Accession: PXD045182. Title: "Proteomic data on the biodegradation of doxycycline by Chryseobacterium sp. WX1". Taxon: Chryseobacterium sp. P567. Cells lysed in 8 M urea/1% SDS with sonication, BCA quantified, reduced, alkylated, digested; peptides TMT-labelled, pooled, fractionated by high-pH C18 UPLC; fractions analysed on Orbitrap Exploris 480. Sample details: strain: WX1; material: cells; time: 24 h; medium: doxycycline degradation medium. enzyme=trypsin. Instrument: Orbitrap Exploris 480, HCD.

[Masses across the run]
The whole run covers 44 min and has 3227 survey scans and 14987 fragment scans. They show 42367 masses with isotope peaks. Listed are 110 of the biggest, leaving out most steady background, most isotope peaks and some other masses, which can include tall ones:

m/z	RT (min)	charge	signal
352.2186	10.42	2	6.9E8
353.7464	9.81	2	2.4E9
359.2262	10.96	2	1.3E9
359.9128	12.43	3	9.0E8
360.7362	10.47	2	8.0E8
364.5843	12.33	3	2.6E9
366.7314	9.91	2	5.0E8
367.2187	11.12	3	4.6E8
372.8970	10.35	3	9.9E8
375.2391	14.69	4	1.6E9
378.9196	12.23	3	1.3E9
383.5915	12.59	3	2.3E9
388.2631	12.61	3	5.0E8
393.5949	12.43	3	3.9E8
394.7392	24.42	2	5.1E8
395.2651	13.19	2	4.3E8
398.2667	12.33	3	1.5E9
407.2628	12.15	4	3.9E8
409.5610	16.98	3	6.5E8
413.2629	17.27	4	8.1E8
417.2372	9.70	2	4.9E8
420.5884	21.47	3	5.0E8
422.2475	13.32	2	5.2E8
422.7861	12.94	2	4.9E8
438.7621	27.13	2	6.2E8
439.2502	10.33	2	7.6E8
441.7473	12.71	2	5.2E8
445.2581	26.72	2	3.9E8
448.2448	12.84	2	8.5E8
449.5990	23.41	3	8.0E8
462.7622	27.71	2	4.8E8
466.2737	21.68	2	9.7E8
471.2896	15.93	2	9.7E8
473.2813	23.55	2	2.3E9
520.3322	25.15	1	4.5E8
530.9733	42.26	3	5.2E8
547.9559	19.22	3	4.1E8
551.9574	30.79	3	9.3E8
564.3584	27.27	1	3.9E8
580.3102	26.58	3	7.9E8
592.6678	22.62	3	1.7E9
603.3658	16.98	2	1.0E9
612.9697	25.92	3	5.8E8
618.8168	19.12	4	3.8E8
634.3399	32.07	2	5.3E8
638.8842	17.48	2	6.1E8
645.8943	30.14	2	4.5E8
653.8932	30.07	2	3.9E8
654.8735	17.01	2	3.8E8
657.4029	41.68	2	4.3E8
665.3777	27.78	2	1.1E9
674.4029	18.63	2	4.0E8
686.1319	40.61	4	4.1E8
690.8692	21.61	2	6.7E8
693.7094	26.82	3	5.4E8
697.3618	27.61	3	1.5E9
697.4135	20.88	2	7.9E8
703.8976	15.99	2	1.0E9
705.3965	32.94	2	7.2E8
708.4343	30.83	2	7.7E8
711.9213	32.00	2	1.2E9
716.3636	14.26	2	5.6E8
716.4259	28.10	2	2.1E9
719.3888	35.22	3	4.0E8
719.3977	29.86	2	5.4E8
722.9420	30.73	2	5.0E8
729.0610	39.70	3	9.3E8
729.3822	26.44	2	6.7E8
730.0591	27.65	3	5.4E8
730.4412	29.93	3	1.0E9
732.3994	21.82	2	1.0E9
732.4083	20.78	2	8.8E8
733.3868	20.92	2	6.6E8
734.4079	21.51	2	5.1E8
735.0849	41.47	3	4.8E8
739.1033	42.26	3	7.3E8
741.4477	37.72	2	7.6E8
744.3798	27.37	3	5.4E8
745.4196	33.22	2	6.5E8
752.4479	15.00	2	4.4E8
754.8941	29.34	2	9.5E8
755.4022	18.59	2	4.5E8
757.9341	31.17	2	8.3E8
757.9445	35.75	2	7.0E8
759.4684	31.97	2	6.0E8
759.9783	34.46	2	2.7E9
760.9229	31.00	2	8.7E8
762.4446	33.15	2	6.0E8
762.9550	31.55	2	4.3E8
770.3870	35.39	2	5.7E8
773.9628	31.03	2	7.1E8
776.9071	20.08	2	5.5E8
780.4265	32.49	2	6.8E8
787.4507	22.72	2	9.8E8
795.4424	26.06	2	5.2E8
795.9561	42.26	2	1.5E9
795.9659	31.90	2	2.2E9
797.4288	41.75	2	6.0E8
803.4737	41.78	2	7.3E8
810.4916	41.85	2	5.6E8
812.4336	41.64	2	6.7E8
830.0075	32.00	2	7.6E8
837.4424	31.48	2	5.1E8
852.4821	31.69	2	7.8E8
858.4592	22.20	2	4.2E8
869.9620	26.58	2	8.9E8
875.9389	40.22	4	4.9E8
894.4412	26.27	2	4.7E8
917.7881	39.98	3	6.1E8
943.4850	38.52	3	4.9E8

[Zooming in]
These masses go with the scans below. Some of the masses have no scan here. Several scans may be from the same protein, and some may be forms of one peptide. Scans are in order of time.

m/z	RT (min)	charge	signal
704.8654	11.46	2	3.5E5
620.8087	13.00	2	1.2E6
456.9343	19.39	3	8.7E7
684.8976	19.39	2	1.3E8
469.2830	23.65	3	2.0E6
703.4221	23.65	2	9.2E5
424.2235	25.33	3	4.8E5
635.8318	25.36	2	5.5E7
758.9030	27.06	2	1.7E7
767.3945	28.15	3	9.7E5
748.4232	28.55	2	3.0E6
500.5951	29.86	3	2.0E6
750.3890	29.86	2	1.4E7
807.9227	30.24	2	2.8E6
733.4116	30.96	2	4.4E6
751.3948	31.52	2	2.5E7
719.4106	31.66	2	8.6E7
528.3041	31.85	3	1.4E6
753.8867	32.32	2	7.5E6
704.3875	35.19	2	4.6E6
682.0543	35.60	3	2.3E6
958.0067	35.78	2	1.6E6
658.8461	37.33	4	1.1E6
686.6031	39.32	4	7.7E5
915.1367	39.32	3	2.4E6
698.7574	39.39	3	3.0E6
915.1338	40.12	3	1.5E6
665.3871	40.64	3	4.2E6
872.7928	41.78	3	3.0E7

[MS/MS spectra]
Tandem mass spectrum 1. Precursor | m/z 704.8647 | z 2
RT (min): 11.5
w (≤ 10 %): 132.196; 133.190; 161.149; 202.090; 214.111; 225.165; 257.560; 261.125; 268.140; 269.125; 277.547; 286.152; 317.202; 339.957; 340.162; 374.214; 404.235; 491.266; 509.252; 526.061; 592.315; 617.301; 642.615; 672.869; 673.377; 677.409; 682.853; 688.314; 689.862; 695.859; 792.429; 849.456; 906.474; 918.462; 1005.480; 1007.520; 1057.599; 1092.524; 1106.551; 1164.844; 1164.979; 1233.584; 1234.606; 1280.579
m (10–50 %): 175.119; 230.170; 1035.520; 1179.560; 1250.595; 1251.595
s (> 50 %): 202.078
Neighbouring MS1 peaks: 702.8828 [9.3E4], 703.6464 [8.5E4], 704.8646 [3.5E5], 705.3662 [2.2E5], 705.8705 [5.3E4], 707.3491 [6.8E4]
Sequence: [TMT6plex]-SSSTLSGGEAQR (0.99)
Matched peaks: [(175.119, "y1 +R"), (374.214, "y3 +AQ"), (617.301, "y6 +GGE"), (918.462, "y9 +TLS"), (1092.524, "y11 +SS"), (317.202, "b1 +[TMT6plex]-S"), (404.235, "b2 +S"), (491.266, "b3 +S"), (592.315, "b4 +T"), (792.429, "b6 +LS"), (849.456, "b7 +G"), (906.474, "b8 +G"), (1035.520, "b9 +E"), (1106.551, "b10 +A"), (1234.606, "b11 +Q"), (286.152, "y2-17"), (1007.520, "a9"), (695.859, "parent-18^2"), (230.170, "intact tag")]

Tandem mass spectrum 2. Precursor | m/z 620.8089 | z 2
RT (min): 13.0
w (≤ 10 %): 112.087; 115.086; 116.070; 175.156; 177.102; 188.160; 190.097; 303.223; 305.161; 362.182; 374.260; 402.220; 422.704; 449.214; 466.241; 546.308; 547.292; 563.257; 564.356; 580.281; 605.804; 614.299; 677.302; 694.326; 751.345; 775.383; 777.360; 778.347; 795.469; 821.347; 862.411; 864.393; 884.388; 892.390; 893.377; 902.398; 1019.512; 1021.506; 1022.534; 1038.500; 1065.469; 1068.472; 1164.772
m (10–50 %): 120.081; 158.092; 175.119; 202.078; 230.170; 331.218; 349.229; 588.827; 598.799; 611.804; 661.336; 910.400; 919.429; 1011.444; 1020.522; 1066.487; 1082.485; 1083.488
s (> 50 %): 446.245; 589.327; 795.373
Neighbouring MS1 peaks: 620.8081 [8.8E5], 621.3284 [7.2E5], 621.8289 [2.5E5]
Sequence: [TMT6plex]-TN[Deamidated]TNNSGFR (0.99)
Matched peaks: [(175.119, "y1 +R"), (466.241, "y4 +SGF"), (580.281, "y5 +N"), (694.326, "y6 +N"), (795.373, "y7 +T"), (910.400, "y8 +N[Deamidated]"), (331.218, "b1 +[TMT6plex]-T"), (446.245, "b2 +N[Deamidated]"), (547.292, "b3 +T"), (661.336, "b4 +N"), (775.383, "b5 +N"), (862.411, "b6 +S"), (919.429, "b7 +G"), (158.092, "y1-17"), (305.161, "y2-17"), (362.182, "y3-17"), (449.214, "y4-17"), (563.257, "y5-17"), (677.302, "y6-17"), (777.360, "y7-18"), (778.347, "y7-17"), (892.390, "y8-18"), (893.377, "y8-17"), (902.398, "b7-17"), (303.223, "a1"), (611.804, "parent-18^2"), (112.087, "Imm-R-17"), (120.081, "Imm-F"), (230.170, "intact tag")]

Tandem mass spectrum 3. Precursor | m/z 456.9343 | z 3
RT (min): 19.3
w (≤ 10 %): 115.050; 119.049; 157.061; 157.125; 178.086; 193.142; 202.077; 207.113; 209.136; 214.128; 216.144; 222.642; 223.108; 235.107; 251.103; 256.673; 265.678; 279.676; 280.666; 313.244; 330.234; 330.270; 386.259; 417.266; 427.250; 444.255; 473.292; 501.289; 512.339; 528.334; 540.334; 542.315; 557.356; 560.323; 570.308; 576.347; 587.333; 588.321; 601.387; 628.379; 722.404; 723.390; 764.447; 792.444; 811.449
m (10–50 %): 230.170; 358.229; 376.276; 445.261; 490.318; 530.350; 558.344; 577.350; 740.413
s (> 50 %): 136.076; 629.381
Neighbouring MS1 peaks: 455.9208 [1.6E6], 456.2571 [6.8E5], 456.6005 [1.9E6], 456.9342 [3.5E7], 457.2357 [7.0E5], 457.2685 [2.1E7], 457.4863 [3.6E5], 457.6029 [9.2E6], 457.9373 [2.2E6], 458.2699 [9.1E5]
Sequence: [TMT6plex]-QSIAYSNK[TMT6plex] (0.99)
Matched peaks: [(376.276, "y1 +K[TMT6plex]"), (490.318, "y2 +N"), (577.350, "y3 +S"), (740.413, "y4 +Y"), (811.449, "y5 +A"), (358.229, "b1 +[TMT6plex]-Q"), (445.261, "b2 +S"), (558.344, "b3 +I"), (629.381, "b4 +A"), (792.444, "b5 +Y"), (473.292, "y2-17"), (560.323, "y3-17"), (280.666, "y3-17^2"), (722.404, "y4-18"), (723.390, "y4-17"), (427.250, "b2-18"), (540.334, "b3-18"), (330.234, "a1"), (417.266, "a2"), (530.350, "a3"), (601.387, "a4"), (764.447, "a5"), (207.113, "internal-AY-28"), (223.108, "internal-YS-28"), (235.107, "internal-AY"), (251.103, "internal-YS"), (136.076, "Imm-Y"), (230.170, "intact tag")]

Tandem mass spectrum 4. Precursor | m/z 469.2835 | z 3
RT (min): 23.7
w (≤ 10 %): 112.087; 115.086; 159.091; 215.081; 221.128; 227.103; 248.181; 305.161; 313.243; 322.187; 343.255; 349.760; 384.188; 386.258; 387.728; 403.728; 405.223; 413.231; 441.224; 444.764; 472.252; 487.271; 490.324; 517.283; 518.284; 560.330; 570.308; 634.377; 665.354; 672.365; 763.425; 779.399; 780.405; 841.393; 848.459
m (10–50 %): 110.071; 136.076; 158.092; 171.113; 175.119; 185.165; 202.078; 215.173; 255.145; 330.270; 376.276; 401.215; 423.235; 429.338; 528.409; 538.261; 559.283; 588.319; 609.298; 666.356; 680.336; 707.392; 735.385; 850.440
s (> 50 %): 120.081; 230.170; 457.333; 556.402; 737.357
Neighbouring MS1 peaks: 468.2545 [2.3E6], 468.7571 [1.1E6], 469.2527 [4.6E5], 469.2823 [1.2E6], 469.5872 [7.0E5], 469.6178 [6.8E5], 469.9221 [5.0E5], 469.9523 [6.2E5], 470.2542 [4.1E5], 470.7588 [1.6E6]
Sequence: K[TMT6plex]VVLGAADTFR (0.90) or [TMT6plex]-KVVLGAADTFR (0.05)
Positional isomers that this scan does not fully resolve.
Matched peaks, taking the likeliest candidate: [(175.119, "y1 +R"), (322.187, "y2 +F"), (423.235, "y3 +T"), (538.261, "y4 +D"), (609.298, "y5 +A"), (680.336, "y6 +A"), (737.357, "y7 +G"), (850.440, "y8 +L"), (457.333, "b2 +K[TMT6plex]V"), (556.402, "b3 +V"), (158.092, "y1-17"), (305.161, "y2-17"), (405.223, "y3-18"), (330.270, "a1"), (429.338, "a2"), (528.409, "a3"), (171.113, "internal-LG"), (112.087, "Imm-R-17"), (120.081, "Imm-F"), (230.170, "intact tag")]

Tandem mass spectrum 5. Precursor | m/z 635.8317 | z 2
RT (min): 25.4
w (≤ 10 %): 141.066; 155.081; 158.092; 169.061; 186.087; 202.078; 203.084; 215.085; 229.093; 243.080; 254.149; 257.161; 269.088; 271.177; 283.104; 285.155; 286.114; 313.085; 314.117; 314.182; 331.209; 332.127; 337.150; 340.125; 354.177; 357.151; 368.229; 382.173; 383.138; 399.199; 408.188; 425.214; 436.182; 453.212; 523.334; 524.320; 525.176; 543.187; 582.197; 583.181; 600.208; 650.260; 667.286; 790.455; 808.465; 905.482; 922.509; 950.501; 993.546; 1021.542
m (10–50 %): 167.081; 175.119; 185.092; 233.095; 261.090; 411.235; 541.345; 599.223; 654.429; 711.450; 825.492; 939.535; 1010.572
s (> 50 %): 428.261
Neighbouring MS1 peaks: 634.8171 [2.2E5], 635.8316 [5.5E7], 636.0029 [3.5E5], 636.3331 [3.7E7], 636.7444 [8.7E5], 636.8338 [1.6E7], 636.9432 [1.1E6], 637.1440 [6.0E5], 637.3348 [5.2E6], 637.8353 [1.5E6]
Sequence: EMANNGLIPGVR (0.99)
Matched peaks: [(175.119, "y1 +R"), (331.209, "y3 +GV"), (428.261, "y4 +P"), (541.345, "y5 +I"), (654.429, "y6 +L"), (711.450, "y7 +G"), (825.492, "y8 +N"), (939.535, "y9 +N"), (1010.572, "y10 +A"), (261.090, "b2 +EM"), (332.127, "b3 +A"), (158.092, "y1-17"), (257.161, "y2-17"), (314.182, "y3-17"), (411.235, "y4-17"), (524.320, "y5-17"), (808.465, "y8-17"), (922.509, "y9-17"), (993.546, "y10-17"), (243.080, "b2-18"), (314.117, "b3-18"), (543.187, "b5-17"), (599.223, "b6-18"), (600.208, "b6-17"), (233.095, "a2"), (155.081, "internal-PG"), (186.087, "internal-AN"), (203.084, "internal-MA"), (229.093, "internal-NN"), (254.149, "internal-PGV"), (285.155, "internal-NGL"), (286.114, "internal-NNG"), (357.151, "internal-ANNG"), (399.199, "internal-NNGL")]

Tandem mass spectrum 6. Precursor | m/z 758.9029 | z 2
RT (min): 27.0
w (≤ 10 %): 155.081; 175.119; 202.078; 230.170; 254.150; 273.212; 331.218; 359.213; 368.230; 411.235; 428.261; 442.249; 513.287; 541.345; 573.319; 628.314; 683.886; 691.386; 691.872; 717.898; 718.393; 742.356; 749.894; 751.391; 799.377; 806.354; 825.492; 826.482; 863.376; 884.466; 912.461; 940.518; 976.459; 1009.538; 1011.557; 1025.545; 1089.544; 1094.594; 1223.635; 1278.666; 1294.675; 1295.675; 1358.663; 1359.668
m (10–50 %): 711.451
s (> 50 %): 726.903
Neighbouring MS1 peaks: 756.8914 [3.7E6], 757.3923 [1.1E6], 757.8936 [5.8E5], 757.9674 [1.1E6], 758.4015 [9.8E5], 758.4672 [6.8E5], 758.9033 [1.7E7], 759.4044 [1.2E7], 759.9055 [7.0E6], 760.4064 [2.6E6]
Relative to scan 5, this peptide measures about 246.14 Da heavier. Shared peaks include scan 5's y1, y4, y5 and y7.
Sequence: [TMT6plex]-EM[Oxidation]ANN[Deamidated]GLIPGVR (0.95)
Matched peaks: [(175.119, "y1 +R"), (428.261, "y4 +PGV"), (541.345, "y5 +I"), (711.451, "y7 +GL"), (826.482, "y8 +N[Deamidated]"), (940.518, "y9 +N"), (1011.557, "y10 +A"), (359.213, "b1 +[TMT6plex]-E"), (806.354, "b5"), (863.376, "b6 +G"), (976.459, "b7 +L"), (1089.544, "b8 +I"), (411.235, "y4-17"), (1094.594, "y11-64"), (442.249, "b2-64"), (513.287, "b3-64"), (742.356, "b5-64"), (799.377, "b6-64"), (912.461, "b7-64"), (1025.545, "b8-64"), (331.218, "a1"), (726.903, "parent-64^2"), (749.894, "parent-18^2"), (254.150, "internal-PGV"), (230.170, "intact tag")]

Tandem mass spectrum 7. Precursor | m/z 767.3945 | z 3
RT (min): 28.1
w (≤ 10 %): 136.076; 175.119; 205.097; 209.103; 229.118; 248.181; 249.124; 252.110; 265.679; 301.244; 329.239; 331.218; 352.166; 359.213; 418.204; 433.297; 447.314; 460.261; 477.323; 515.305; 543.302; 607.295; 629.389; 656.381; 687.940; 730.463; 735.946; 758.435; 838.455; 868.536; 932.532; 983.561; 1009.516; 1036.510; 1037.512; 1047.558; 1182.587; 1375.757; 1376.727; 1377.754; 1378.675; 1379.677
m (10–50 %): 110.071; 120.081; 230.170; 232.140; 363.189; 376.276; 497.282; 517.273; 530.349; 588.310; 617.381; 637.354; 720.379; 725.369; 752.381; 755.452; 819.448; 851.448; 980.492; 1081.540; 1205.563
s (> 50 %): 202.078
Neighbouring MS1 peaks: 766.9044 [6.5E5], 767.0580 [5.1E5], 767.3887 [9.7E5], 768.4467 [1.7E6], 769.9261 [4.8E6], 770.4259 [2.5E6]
Sequence: [TMT6plex]-TEM[Oxidation]ILIDDNGNIHAVADGR via the M+1 peak (0.85)
Matched peaks: [(175.119, "y1 +R"), (232.140, "y2 +G"), (418.204, "y4 +AD"), (517.273, "y5 +V"), (588.310, "y6 +A"), (725.369, "y7 +H"), (363.189, "y7^2"), (838.455, "y8 +I"), (1009.516, "y10 +GN"), (331.218, "b1 +[TMT6plex]-T"), (460.261, "b2 +E"), (607.295, "b3 +M[Oxidation]"), (720.379, "b4 +I"), (543.302, "b3-64"), (656.381, "b4-64"), (110.071, "Imm-H"), (230.170, "intact tag")]

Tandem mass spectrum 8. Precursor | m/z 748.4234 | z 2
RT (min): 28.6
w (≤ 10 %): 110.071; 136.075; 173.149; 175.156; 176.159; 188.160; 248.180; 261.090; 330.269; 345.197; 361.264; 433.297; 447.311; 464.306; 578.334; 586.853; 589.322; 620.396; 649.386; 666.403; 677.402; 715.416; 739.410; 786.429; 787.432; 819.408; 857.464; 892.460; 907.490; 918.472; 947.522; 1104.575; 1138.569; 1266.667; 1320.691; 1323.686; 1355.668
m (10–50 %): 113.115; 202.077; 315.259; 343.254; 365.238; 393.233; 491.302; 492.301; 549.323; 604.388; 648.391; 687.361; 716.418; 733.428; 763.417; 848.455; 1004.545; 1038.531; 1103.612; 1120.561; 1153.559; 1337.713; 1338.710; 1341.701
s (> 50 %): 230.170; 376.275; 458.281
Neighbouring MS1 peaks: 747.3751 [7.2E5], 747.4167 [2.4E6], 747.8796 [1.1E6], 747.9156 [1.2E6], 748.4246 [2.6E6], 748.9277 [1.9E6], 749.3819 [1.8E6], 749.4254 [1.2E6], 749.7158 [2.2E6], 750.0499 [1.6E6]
Sequence: [TMT6plex]-YVGVN[Deamidated]ELDK[TMT6plex] (0.99)
Matched peaks: [(376.275, "y1 +K[TMT6plex]"), (491.302, "y2 +D"), (604.388, "y3 +L"), (733.428, "y4 +E"), (848.455, "y5 +N[Deamidated]"), (947.522, "y6 +V"), (1004.545, "y7 +G"), (1103.612, "y8 +V"), (393.233, "b1 +[TMT6plex]-Y"), (492.301, "b2 +V"), (549.323, "b3 +G"), (648.391, "b4 +V"), (763.417, "b5 +N[Deamidated]"), (892.460, "b6 +E"), (1120.561, "b8 +LD"), (715.416, "y4-18"), (365.238, "a1"), (464.306, "a2"), (620.396, "a4"), (136.075, "Imm-Y"), (230.170, "intact tag")]

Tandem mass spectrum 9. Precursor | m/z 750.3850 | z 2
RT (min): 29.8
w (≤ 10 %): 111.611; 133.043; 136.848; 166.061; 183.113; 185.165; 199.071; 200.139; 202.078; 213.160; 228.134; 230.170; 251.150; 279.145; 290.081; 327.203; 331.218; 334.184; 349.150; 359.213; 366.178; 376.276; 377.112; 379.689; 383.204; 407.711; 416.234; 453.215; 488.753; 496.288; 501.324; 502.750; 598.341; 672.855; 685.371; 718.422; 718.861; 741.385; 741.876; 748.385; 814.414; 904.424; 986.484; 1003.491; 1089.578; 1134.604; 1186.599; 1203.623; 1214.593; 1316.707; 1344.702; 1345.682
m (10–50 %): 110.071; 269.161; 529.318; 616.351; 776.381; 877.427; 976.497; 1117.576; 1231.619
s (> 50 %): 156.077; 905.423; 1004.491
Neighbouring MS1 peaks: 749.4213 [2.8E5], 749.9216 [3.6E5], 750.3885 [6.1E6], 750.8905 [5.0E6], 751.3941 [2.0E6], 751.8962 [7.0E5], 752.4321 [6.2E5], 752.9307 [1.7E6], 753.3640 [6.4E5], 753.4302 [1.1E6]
Sequence: [TMT6plex]-EGISC[Carbamidomethyl]EVINIH (0.90)
Matched peaks: [(156.077, "y1 +H"), (269.161, "y2 +I"), (383.204, "y3 +N"), (496.288, "y4 +I"), (359.213, "b1 +[TMT6plex]-E"), (416.234, "b2 +G"), (529.318, "b3 +I"), (616.351, "b4 +S"), (776.381, "b5 +C[Carbamidomethyl]"), (905.423, "b6 +E"), (1004.491, "b7 +V"), (1117.576, "b8 +I"), (1231.619, "b9 +N"), (1344.702, "b10 +I"), (251.150, "y2-18"), (366.178, "y3-17"), (598.341, "b4-18"), (986.484, "b7-18"), (1214.593, "b9-17"), (331.218, "a1"), (501.324, "a3"), (748.385, "a5"), (877.427, "a6"), (976.497, "a7"), (1089.578, "a8"), (1203.623, "a9"), (1316.707, "a10"), (741.385, "parent-18^2"), (741.876, "parent-17^2"), (185.165, "internal-VI-28"), (200.139, "internal-IN-28"), (213.160, "internal-VI"), (228.134, "internal-IN"), (290.081, "internal-C[Carbamidomethyl]E"), (327.203, "internal-VIN"), (377.112, "internal-SC[Carbamidomethyl]E"), (110.071, "Imm-H"), (133.043, "Imm-C(cam)"), (230.170, "intact tag")]

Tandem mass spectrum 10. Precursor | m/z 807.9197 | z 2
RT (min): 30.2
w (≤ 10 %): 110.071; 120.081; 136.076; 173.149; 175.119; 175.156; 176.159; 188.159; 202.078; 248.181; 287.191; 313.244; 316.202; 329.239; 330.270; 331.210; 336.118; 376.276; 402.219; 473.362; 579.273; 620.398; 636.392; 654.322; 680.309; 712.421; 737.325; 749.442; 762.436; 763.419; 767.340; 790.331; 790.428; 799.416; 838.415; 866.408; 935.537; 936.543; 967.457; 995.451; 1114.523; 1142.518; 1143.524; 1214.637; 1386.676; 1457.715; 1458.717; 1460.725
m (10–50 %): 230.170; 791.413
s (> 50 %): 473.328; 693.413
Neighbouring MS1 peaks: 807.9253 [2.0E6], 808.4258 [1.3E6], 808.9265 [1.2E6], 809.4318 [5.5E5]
Sequence: [TMT6plex]-GDYDSVEFPK[TMT6plex] (0.90)
Matched peaks: [(376.276, "y1 +K[TMT6plex]"), (473.328, "y2 +P"), (620.398, "y3 +F"), (749.442, "y4 +E"), (935.537, "y6 +SV"), (287.191, "b1 +[TMT6plex]-G"), (402.219, "b2 +D"), (680.309, "b4 +YD"), (767.340, "b5 +S"), (866.408, "b6 +V"), (995.451, "b7 +E"), (1142.518, "b8 +F"), (838.415, "a6"), (967.457, "a7"), (1114.523, "a8"), (799.416, "parent-17^2"), (120.081, "Imm-F"), (136.076, "Imm-Y"), (230.170, "intact tag")]

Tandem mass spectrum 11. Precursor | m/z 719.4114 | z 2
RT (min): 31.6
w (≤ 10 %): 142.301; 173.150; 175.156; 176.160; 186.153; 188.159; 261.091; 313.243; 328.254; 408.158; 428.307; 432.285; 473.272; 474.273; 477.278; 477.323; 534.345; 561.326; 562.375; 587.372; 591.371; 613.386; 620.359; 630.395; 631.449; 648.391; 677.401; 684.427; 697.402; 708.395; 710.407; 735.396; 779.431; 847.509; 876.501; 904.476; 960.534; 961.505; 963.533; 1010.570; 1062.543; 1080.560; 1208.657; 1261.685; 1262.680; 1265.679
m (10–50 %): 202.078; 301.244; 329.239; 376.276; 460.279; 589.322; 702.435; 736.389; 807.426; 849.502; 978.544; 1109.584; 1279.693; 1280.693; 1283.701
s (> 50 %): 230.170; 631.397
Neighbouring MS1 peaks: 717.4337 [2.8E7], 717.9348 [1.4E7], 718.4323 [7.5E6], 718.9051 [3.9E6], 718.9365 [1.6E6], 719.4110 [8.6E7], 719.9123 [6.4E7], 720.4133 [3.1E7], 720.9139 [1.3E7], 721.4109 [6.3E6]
Sequence: [TMT6plex]-VMEFAPGTK[TMT6plex] (0.99)
Matched peaks: [(376.276, "y1 +K[TMT6plex]"), (477.323, "y2 +T"), (534.345, "y3 +G"), (631.397, "y4 +P"), (702.435, "y5 +A"), (849.502, "y6 +F"), (978.544, "y7 +E"), (1109.584, "y8 +M"), (329.239, "b1 +[TMT6plex]-V"), (460.279, "b2 +M"), (589.322, "b3 +E"), (736.389, "b4 +F"), (807.426, "b5 +A"), (904.476, "b6 +P"), (961.505, "b7 +G"), (1062.543, "b8 +T"), (613.386, "y4-18"), (684.427, "y5-18"), (960.534, "y7-18"), (301.244, "a1"), (432.285, "a2"), (561.326, "a3"), (708.395, "a4"), (779.431, "a5"), (710.407, "parent-18^2"), (261.091, "internal-ME"), (408.158, "internal-MEF"), (230.170, "intact tag")]

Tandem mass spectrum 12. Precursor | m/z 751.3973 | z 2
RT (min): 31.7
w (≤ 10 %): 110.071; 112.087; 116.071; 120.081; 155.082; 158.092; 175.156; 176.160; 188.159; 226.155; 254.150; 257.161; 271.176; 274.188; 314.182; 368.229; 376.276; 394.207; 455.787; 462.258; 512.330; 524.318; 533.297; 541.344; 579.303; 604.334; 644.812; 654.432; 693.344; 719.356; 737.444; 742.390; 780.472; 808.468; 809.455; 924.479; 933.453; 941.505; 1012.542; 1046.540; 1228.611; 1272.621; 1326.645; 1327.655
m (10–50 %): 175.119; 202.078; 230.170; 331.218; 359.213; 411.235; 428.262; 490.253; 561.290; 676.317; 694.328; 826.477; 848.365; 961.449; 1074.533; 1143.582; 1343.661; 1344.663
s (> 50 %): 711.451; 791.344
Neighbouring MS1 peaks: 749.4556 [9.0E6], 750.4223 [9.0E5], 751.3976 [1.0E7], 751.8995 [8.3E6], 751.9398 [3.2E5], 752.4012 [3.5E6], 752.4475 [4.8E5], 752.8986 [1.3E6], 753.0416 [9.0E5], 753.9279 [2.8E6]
Relative to scan 6, the neutral mass is about 15.01 Da lighter. Recurring here: that scan's b1, y1, y4, y5, y7 and y8. Shifted by that mass: that scan's b5 to 791.344, b6 to 848.365, b7 to 961.449, b8 to 1074.533.
Sequence: [TMT6plex]-EMAN[Deamidated]N[Deamidated]GLIPGVR (0.99)
Matched peaks: [(175.119, "y1 +R"), (274.188, "y2 +V"), (428.262, "y4 +PG"), (541.344, "y5 +I"), (654.432, "y6 +L"), (711.451, "y7 +G"), (826.477, "y8 +N[Deamidated]"), (941.505, "y9 +N[Deamidated]"), (1012.542, "y10 +A"), (1143.582, "y11 +M"), (359.213, "b1 +[TMT6plex]-E"), (490.253, "b2 +M"), (561.290, "b3 +A"), (676.317, "b4 +N[Deamidated]"), (791.344, "b5 +N[Deamidated]"), (848.365, "b6 +G"), (961.449, "b7 +L"), (1074.533, "b8 +I"), (1228.611, "b10 +PG"), (158.092, "y1-17"), (257.161, "y2-17"), (314.182, "y3-17"), (411.235, "y4-17"), (524.318, "y5-17"), (809.455, "y8-17"), (924.479, "y9-17"), (331.218, "a1"), (462.258, "a2"), (533.297, "a3"), (933.453, "a7"), (1046.540, "a8"), (742.390, "parent-18^2"), (155.082, "internal-PG"), (254.150, "internal-PGV"), (112.087, "Imm-R-17"), (230.170, "intact tag")]

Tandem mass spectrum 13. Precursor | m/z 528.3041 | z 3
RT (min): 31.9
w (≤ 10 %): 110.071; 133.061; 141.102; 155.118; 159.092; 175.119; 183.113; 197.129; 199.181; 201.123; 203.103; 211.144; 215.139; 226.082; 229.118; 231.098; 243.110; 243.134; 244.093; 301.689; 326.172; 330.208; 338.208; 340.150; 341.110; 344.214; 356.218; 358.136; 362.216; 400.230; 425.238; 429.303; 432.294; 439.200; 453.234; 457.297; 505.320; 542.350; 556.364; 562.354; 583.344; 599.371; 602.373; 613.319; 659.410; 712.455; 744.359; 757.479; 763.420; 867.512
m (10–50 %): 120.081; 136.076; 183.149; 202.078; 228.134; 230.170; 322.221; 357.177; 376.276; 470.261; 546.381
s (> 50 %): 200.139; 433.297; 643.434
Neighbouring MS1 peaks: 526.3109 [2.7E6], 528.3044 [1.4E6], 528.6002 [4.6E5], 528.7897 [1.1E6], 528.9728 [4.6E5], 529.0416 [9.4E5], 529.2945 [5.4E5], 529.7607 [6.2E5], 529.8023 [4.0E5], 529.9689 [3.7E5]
Sequence: NIELIDQNPIGK[TMT6plex] (0.99)
Matched peaks: [(376.276, "y1 +K[TMT6plex]"), (433.297, "y2 +G"), (546.381, "y3 +I"), (643.434, "y4 +P"), (322.221, "y4^2"), (757.479, "y5 +N"), (228.134, "b2 +NI"), (357.177, "b3 +E"), (470.261, "b4 +L"), (583.344, "b5 +I"), (340.150, "b3-17"), (453.234, "b4-17"), (200.139, "a2"), (183.149, "internal-PI-28"), (201.123, "internal-ID-28"), (211.144, "internal-PI"), (215.139, "internal-IE-28"), (229.118, "internal-ID"), (243.110, "internal-QN"), (243.134, "internal-IE"), (244.093, "internal-DQ"), (338.208, "internal-IEL-18"), (356.218, "internal-IEL"), (358.136, "internal-DQN"), (230.170, "intact tag")]

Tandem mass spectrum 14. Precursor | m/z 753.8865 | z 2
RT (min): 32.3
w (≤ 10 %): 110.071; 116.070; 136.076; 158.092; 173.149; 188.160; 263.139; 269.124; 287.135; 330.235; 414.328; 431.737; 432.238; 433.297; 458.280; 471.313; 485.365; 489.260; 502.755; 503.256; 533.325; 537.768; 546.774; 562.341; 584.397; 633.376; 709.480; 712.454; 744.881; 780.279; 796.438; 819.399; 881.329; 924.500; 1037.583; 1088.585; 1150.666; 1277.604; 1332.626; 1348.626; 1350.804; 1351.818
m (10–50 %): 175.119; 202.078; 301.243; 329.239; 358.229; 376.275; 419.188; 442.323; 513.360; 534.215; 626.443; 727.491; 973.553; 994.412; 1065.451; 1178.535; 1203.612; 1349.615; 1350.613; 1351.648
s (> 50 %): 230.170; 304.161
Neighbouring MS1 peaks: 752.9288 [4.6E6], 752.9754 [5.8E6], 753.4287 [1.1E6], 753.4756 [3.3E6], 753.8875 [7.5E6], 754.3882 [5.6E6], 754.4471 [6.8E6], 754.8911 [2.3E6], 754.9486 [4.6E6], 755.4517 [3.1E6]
Sequence: [TMT6plex]-VIALTMDDDER (0.99)
Matched peaks: [(175.119, "y1 +R"), (304.161, "y2 +E"), (419.188, "y3 +D"), (534.215, "y4 +D"), (780.279, "y6 +MD"), (881.329, "y7 +T"), (994.412, "y8 +L"), (1065.451, "y9 +A"), (1178.535, "y10 +I"), (329.239, "b1 +[TMT6plex]-V"), (442.323, "b2 +I"), (513.360, "b3 +A"), (626.443, "b4 +L"), (727.491, "b5 +T"), (973.553, "b7 +MD"), (1088.585, "b8 +D"), (1203.612, "b9 +D"), (158.092, "y1-17"), (287.135, "y2-17"), (709.480, "b5-18"), (301.243, "a1"), (414.328, "a2"), (485.365, "a3"), (744.881, "parent-18^2"), (230.170, "intact tag")]

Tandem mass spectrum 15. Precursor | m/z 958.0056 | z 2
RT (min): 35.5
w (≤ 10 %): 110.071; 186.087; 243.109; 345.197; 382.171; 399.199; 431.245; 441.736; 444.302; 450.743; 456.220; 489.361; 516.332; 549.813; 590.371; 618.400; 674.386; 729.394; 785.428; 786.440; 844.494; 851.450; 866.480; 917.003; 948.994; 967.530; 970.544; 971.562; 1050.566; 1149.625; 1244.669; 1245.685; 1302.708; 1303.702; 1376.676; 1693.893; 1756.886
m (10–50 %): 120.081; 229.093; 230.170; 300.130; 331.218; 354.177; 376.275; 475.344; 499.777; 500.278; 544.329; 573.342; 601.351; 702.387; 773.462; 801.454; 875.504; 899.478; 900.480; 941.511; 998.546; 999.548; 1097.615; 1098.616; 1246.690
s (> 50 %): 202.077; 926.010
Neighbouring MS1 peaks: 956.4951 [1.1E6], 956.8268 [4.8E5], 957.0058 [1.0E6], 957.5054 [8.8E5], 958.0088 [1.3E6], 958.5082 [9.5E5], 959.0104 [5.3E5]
Sequence: [TMT6plex]-TLEEVM[Oxidation]TFEDVK[TMT6plex] (0.99)
Matched peaks: [(376.275, "y1 +K[TMT6plex]"), (475.344, "y2 +V"), (590.371, "y3 +D"), (866.480, "y5 +FE"), (967.530, "y6 +T"), (331.218, "b1 +[TMT6plex]-T"), (444.302, "b2 +L"), (573.342, "b3 +E"), (702.387, "b4 +E"), (801.454, "b5 +V"), (1050.566, "y7-64"), (1376.676, "b10-64"), (773.462, "a5"), (926.010, "parent-64^2"), (120.081, "Imm-F"), (230.170, "intact tag")]

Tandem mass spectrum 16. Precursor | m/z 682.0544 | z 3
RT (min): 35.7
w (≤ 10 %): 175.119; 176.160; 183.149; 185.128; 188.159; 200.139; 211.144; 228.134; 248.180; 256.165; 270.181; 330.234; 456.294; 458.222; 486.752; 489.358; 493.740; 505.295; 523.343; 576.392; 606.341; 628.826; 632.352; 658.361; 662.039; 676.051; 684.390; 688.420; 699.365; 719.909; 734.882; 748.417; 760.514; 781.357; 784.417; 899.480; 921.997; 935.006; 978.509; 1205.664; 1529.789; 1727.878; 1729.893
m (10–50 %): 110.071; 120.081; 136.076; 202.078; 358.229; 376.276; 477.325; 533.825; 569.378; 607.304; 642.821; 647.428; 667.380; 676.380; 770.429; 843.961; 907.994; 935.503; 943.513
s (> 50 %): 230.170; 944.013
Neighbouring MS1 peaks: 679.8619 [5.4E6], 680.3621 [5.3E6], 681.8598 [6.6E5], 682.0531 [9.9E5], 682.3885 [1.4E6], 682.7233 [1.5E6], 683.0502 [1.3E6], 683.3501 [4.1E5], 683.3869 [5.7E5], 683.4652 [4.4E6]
Sequence: unassigned

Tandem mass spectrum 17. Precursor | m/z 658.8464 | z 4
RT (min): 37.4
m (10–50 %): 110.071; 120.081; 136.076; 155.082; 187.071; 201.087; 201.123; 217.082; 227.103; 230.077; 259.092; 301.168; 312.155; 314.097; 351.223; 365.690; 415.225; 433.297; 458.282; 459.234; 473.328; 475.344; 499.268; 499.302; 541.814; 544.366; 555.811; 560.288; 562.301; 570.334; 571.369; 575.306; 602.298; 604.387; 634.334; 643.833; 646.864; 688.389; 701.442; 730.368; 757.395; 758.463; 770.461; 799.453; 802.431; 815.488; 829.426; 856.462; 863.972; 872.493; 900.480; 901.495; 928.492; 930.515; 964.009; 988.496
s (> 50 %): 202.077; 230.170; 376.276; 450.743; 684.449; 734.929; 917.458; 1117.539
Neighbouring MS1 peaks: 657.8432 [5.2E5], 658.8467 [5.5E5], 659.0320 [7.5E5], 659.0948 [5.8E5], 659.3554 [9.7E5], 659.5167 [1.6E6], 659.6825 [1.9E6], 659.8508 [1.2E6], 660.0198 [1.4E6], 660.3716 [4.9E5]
Sequence: [TMT6plex]-IVTAEEHNYIGGLGESVAGM[Oxidation]LAR (0.40) or [TMT6plex]-IVTAEEHNYLGGLGESVAGM[Oxidation]LAR (0.20)
I/L variants: identical fragment masses.
Matched peaks, taking the likeliest candidate: [(634.334, "y6"), (872.493, "b6"), (562.301, "b8^2 +HN"), (643.833, "b9^2 +Y"), (757.395, "b12^2 +IGG"), (499.302, "y5-64"), (570.334, "y6-64"), (802.431, "y8-18"), (988.496, "y10-18"), (110.071, "Imm-H"), (136.076, "Imm-Y"), (230.170, "intact tag")]

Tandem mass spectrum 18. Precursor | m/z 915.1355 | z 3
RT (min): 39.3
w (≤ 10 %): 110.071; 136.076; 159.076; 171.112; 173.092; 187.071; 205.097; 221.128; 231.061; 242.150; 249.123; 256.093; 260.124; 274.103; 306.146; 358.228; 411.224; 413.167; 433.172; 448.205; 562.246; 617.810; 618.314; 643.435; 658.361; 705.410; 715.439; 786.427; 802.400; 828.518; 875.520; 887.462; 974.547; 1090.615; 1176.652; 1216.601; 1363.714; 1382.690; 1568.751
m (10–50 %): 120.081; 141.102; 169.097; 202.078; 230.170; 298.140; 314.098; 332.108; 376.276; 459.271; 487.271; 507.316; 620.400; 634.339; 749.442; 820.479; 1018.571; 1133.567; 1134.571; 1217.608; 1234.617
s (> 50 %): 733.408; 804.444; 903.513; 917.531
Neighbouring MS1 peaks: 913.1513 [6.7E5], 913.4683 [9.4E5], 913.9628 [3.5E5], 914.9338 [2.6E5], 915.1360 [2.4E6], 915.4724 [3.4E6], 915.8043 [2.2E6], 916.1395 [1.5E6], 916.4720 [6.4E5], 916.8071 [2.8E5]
Sequence: [TMT6plex]-QEFVAVN[Deamidated]DTFGESATPAELMK[TMT6plex] (0.95)
Matched peaks: [(376.276, "y1 +K[TMT6plex]"), (507.316, "y2 +M"), (620.400, "y3 +L"), (749.442, "y4 +E"), (820.479, "y5 +A"), (917.531, "y6 +P"), (459.271, "y6^2"), (1018.571, "y7 +T"), (1176.652, "y9 +SA"), (358.228, "b1 +[TMT6plex]-Q"), (487.271, "b2 +E"), (634.339, "b3 +F"), (733.408, "b4 +V"), (804.444, "b5 +A"), (903.513, "b6 +V"), (1133.567, "b8 +N[Deamidated]D"), (1234.617, "b9 +T"), (786.427, "b5-18"), (1216.601, "b9-18"), (705.410, "a4"), (875.520, "a6"), (141.102, "internal-PA-28"), (159.076, "internal-SA"), (169.097, "internal-PA"), (171.112, "internal-VA"), (173.092, "internal-AT"), (187.071, "internal-GE"), (205.097, "internal-FG"), (221.128, "internal-TF-28"), (231.061, "internal-N[Deamidated]D"), (249.123, "internal-TF"), (256.093, "internal-GES-18"), (260.124, "internal-SAT"), (274.103, "internal-GES"), (298.140, "internal-PAE"), (306.146, "internal-TFG"), (314.098, "internal-N[Deamidated]DT-18"), (332.108, "internal-N[Deamidated]DT"), (411.224, "internal-PAEL"), (120.081, "Imm-F"), (230.170, "intact tag"), (1134.571, "b8 13C"), (1217.608, "b9-18 13C")]

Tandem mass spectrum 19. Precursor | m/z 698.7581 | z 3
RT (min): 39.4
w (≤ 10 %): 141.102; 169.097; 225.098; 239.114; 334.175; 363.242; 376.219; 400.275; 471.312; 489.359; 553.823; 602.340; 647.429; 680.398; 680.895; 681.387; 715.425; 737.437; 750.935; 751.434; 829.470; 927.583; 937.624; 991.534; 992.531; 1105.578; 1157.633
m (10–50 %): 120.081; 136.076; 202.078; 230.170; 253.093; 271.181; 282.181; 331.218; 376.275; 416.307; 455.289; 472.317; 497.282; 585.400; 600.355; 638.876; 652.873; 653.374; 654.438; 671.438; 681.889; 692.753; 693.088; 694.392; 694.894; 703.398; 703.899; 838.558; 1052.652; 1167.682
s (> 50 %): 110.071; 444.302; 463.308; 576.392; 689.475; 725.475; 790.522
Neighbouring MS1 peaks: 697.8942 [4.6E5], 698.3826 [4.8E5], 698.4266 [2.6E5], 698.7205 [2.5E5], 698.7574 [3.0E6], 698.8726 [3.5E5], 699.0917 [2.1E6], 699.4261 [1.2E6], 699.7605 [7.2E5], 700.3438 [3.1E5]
Sequence: [TMT6plex]-TIPIAIVDDHTLISK[TMT6plex] (0.99)
Matched peaks: [(376.275, "y1 +K[TMT6plex]"), (463.308, "y2 +S"), (576.392, "y3 +I"), (689.475, "y4 +L"), (790.522, "y5 +T"), (927.583, "y6 +H"), (1157.633, "y8 +DD"), (331.218, "b1 +[TMT6plex]-T"), (444.302, "b2 +I"), (654.438, "b4 +PI"), (725.475, "b5 +A"), (838.558, "b6 +I"), (937.624, "b7 +V"), (1052.652, "b8 +D"), (1167.682, "b9 +D"), (652.873, "b10^2 +H"), (703.398, "b11^2 +T"), (455.289, "y6-18^2"), (694.392, "b11-18^2"), (750.935, "b12-18^2"), (416.307, "a2"), (692.753, "parent-18^3"), (225.098, "internal-DH-28"), (239.114, "internal-HT"), (253.093, "internal-DH"), (282.181, "internal-PIA"), (110.071, "Imm-H"), (230.170, "intact tag"), (653.374, "b10^2 13C"), (694.894, "b11-18^2 13C"), (703.899, "b11^2 13C"), (751.434, "b12-18^2 13C")]

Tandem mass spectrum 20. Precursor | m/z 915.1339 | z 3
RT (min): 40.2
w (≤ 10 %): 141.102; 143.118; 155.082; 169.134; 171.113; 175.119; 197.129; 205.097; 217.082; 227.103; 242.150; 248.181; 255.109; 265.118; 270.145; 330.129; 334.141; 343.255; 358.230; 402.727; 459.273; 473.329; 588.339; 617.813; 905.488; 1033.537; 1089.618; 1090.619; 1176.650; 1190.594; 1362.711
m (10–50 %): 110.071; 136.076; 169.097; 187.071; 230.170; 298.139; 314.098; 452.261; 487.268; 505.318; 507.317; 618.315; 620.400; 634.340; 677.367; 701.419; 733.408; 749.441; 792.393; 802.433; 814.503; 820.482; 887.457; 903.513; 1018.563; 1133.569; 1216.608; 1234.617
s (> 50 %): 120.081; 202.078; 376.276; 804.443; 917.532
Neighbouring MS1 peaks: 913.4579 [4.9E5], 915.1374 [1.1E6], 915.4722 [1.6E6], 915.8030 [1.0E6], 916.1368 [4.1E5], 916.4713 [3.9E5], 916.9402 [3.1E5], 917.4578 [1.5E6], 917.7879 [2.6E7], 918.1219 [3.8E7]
The same precursor as scan 18. Recurring here: scan 18's y1, y2, y3, y4, y5, y6, y6^2 and y9.
Sequence: [TMT6plex]-QEFVAVN[Deamidated]DTFGESATPAELMK[TMT6plex] (0.95)
Matched peaks: [(376.276, "y1 +K[TMT6plex]"), (507.317, "y2 +M"), (620.400, "y3 +L"), (749.441, "y4 +E"), (820.482, "y5 +A"), (917.532, "y6 +P"), (459.273, "y6^2"), (1089.618, "y8 +AT"), (1176.650, "y9 +S"), (1362.711, "y11 +GE"), (358.230, "b1 +[TMT6plex]-Q"), (487.268, "b2 +E"), (634.340, "b3 +F"), (733.408, "b4 +V"), (804.443, "b5 +A"), (903.513, "b6 +V"), (1133.569, "b8 +N[Deamidated]D"), (1234.617, "b9 +T"), (1216.608, "b9-18"), (141.102, "internal-PA-28"), (143.118, "internal-VA-28"), (169.097, "internal-PA"), (171.113, "internal-VA"), (187.071, "internal-GE"), (205.097, "internal-FG"), (217.082, "internal-DT"), (270.145, "internal-ATP"), (298.139, "internal-PAE"), (330.129, "internal-VN[Deamidated]D"), (334.141, "internal-FGE"), (120.081, "Imm-F"), (230.170, "intact tag"), (1090.619, "y8 13C")]

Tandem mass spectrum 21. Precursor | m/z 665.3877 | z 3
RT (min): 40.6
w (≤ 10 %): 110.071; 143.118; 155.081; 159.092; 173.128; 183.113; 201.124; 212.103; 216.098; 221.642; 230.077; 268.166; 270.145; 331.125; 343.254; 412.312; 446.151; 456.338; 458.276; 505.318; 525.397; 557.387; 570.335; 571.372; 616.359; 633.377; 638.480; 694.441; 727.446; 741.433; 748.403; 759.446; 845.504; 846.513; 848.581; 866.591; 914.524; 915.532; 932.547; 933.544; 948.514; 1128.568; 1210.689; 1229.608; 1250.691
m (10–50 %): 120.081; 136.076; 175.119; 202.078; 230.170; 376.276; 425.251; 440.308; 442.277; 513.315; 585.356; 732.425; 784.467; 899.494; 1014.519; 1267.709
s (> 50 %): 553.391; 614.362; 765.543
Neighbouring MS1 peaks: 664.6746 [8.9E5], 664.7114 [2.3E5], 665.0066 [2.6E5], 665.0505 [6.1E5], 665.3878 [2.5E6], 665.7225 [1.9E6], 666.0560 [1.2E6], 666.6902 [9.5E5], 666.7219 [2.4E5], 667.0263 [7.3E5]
Sequence: [TMT6plex]-PLILVTNDDGITAPGIR (0.99)
Matched peaks: [(175.119, "y1 +R"), (442.277, "y4 +PGI"), (221.642, "y4^2"), (513.315, "y5 +A"), (614.362, "y6 +T"), (727.446, "y7 +I"), (784.467, "y8 +G"), (899.494, "y9 +D"), (1014.519, "y10 +D"), (1128.568, "y11 +N"), (1229.608, "y12 +T"), (440.308, "b2 +[TMT6plex]-PL"), (553.391, "b3 +I"), (765.543, "b5 +LV"), (866.591, "b6 +T"), (1210.689, "b9 +NDD"), (1267.709, "b10 +G"), (425.251, "y4-17"), (848.581, "b6-18"), (1250.691, "b10-17"), (412.312, "a2"), (525.397, "a3"), (155.081, "internal-PG"), (173.128, "internal-VT-28"), (183.113, "internal-VT-18"), (201.124, "internal-VT"), (216.098, "internal-TN"), (230.077, "internal-ND"), (268.166, "internal-PGI"), (270.145, "internal-TAP"), (331.125, "internal-TND"), (446.151, "internal-TNDD"), (230.170, "intact tag")]

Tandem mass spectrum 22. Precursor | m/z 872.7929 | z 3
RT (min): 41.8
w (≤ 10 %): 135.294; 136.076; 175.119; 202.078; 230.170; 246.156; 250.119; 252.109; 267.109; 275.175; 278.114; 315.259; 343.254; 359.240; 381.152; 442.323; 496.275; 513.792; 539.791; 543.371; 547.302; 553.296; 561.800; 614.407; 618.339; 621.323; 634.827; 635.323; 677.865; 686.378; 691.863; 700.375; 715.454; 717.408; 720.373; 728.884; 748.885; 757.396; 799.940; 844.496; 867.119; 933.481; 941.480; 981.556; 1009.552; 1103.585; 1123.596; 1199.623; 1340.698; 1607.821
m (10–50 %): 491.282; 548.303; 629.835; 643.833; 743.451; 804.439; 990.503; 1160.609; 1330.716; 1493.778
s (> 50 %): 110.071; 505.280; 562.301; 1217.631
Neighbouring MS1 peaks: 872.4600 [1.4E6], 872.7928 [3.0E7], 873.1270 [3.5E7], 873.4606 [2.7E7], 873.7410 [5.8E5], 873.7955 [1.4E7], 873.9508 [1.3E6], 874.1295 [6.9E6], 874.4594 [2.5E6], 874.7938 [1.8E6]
Sequence: [TMT6plex]-IVTAEEHNYIGGLGESVAGMLAR (0.65) or [TMT6plex]-IVTAEEHNYLGGLGESVAGMLAR (0.35)
I/L variants: identical fragment masses.
Matched peaks, taking the likeliest candidate: [(175.119, "y1 +R"), (246.156, "y2 +A"), (359.240, "y3 +L"), (547.302, "y5 +GM"), (618.339, "y6 +A"), (717.408, "y7 +V"), (804.439, "y8 +S"), (933.481, "y9 +E"), (990.503, "y10 +G"), (1103.585, "y11 +L"), (1160.609, "y12 +G"), (1217.631, "y13 +G"), (1330.716, "y14 +I"), (1493.778, "y15 +Y"), (1607.821, "y16 +N"), (343.254, "b1 +[TMT6plex]-I"), (442.323, "b2 +V"), (543.371, "b3 +T"), (614.407, "b4 +A"), (743.451, "b5 +E"), (1009.552, "b7 +EH"), (505.280, "b7^2"), (1123.596, "b8 +N"), (562.301, "b8^2"), (643.833, "b9^2 +Y"), (700.375, "b10^2 +I"), (728.884, "b11^2 +G"), (757.396, "b12^2 +G"), (1199.623, "y13-18"), (496.275, "b7-18^2"), (553.296, "b8-18^2"), (634.827, "b9-18^2"), (635.323, "b9-17^2"), (691.863, "b10-17^2"), (720.373, "b11-17^2"), (748.885, "b12-17^2"), (941.480, "b16-18^2"), (315.259, "a1"), (715.454, "a5"), (981.556, "a7"), (867.119, "parent-17^3"), (250.119, "internal-NY-28"), (252.109, "internal-HN"), (267.109, "internal-EH"), (278.114, "internal-NY"), (381.152, "internal-EHN"), (110.071, "Imm-H"), (136.076, "Imm-Y"), (230.170, "intact tag")]

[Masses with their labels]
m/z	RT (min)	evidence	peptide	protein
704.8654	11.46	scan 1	[TMT6plex]-SSSTLSGGEAQR	uvrA
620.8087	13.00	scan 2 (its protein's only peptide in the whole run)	[TMT6plex]-TN[Deamidated]TNNSGFR	Prolyl-tRNA synthetase (A0A411DLE5) (rests on one peptide)
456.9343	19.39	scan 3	[TMT6plex]-QSIAYSNK[TMT6plex]	a variant or close relative of Transketolase family protein (A0A1Z3W8H8)
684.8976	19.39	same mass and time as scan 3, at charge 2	[TMT6plex]-QSIAYSNK[TMT6plex]	a variant or close relative of Transketolase family protein (A0A1Z3W8H8)
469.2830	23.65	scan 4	K[TMT6plex]VVLGAADTFR (site uncertain)	ftsY
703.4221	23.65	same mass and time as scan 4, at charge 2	K[TMT6plex]VVLGAADTFR (site uncertain)	ftsY
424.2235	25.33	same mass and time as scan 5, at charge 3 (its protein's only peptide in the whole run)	EMANNGLIPGVR	rpsN (rests on one peptide)
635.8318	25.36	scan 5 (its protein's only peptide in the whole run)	EMANNGLIPGVR	rpsN (rests on one peptide)
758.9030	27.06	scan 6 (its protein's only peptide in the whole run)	[TMT6plex]-EM[Oxidation]ANN[Deamidated]GLIPGVR	rpsN (rests on one peptide)
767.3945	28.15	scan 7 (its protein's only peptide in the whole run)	[TMT6plex]-TEM[Oxidation]ILIDDNGNIHAVADGR via the M+1 peak	ggt (rests on one peptide)
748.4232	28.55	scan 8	[TMT6plex]-YVGVN[Deamidated]ELDK[TMT6plex]	ftsY
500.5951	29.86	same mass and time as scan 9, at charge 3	[TMT6plex]-EGISC[Carbamidomethyl]EVINIH	Transketolase family protein (A0A1Z3W8H8)
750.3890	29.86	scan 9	[TMT6plex]-EGISC[Carbamidomethyl]EVINIH	Transketolase family protein (A0A1Z3W8H8)
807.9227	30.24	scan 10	[TMT6plex]-GDYDSVEFPK[TMT6plex]	a variant or close relative of uvrA
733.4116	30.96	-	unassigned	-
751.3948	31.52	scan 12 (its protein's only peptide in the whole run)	[TMT6plex]-EMAN[Deamidated]N[Deamidated]GLIPGVR	rpsN (rests on one peptide)
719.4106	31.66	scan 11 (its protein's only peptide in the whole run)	[TMT6plex]-VMEFAPGTK[TMT6plex]	rsmG (rests on one peptide)
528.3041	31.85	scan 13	NIELIDQNPIGK[TMT6plex]	uvrA
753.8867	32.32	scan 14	[TMT6plex]-VIALTMDDDER	Response regulator transcription factor (A0A411DRS5)
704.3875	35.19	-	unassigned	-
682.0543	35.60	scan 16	unassigned	-
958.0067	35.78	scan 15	[TMT6plex]-TLEEVM[Oxidation]TFEDVK[TMT6plex]	surE
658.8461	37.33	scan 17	[TMT6plex]-IVTAEEHNYIGGLGESVAGM[Oxidation]LAR (only a guess)	Transketolase family protein (A0A1Z3W8H8), if the peptide is right
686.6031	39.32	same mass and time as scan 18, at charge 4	[TMT6plex]-QEFVAVN[Deamidated]DTFGESATPAELMK[TMT6plex]	Transketolase family protein (A0A1Z3W8H8)
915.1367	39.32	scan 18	[TMT6plex]-QEFVAVN[Deamidated]DTFGESATPAELMK[TMT6plex]	Transketolase family protein (A0A1Z3W8H8)
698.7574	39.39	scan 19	[TMT6plex]-TIPIAIVDDHTLISK[TMT6plex]	Response regulator transcription factor (A0A411DRS5)
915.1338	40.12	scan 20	[TMT6plex]-QEFVAVN[Deamidated]DTFGESATPAELMK[TMT6plex]	Transketolase family protein (A0A1Z3W8H8)
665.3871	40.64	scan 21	[TMT6plex]-PLILVTNDDGITAPGIR	surE
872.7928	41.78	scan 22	[TMT6plex]-IVTAEEHNYIGGLGESVAGMLAR (I or L uncertain)	Transketolase family protein (A0A1Z3W8H8)

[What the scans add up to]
- Scans 1, 10 and 13: 3 peptides of UvrABC system protein A (uvrA, A0A411DTQ2, Chryseobacterium indologenes) or of its close relatives.
- Scans 3, 9, 18, 20 and 22: 4 peptides of Transketolase family protein (EG352_19980, A0A1Z3W8H8, Chryseobacterium indologenes) or of its close relatives. Scan 17 may belong here too.
- Scans 4 and 8: 2 peptides of Signal recognition particle receptor FtsY (ftsY, A0A411DK61, Chryseobacterium indologenes). These scans cover residues 79-87 and 144-154 of its 317 residues.
- Scans 14 and 19: 2 peptides of Response regulator transcription factor (EU348_18610, A0A411DRS5, Chryseobacterium indologenes). These scans cover residues 3-17 and 82-92 of its 214 residues.
- Scans 15 and 21: 2 peptides of 5'-nucleotidase SurE (surE, A0A411DS38, Chryseobacterium indologenes). These scans cover residues 4-20 and 248-259 of its 262 residues.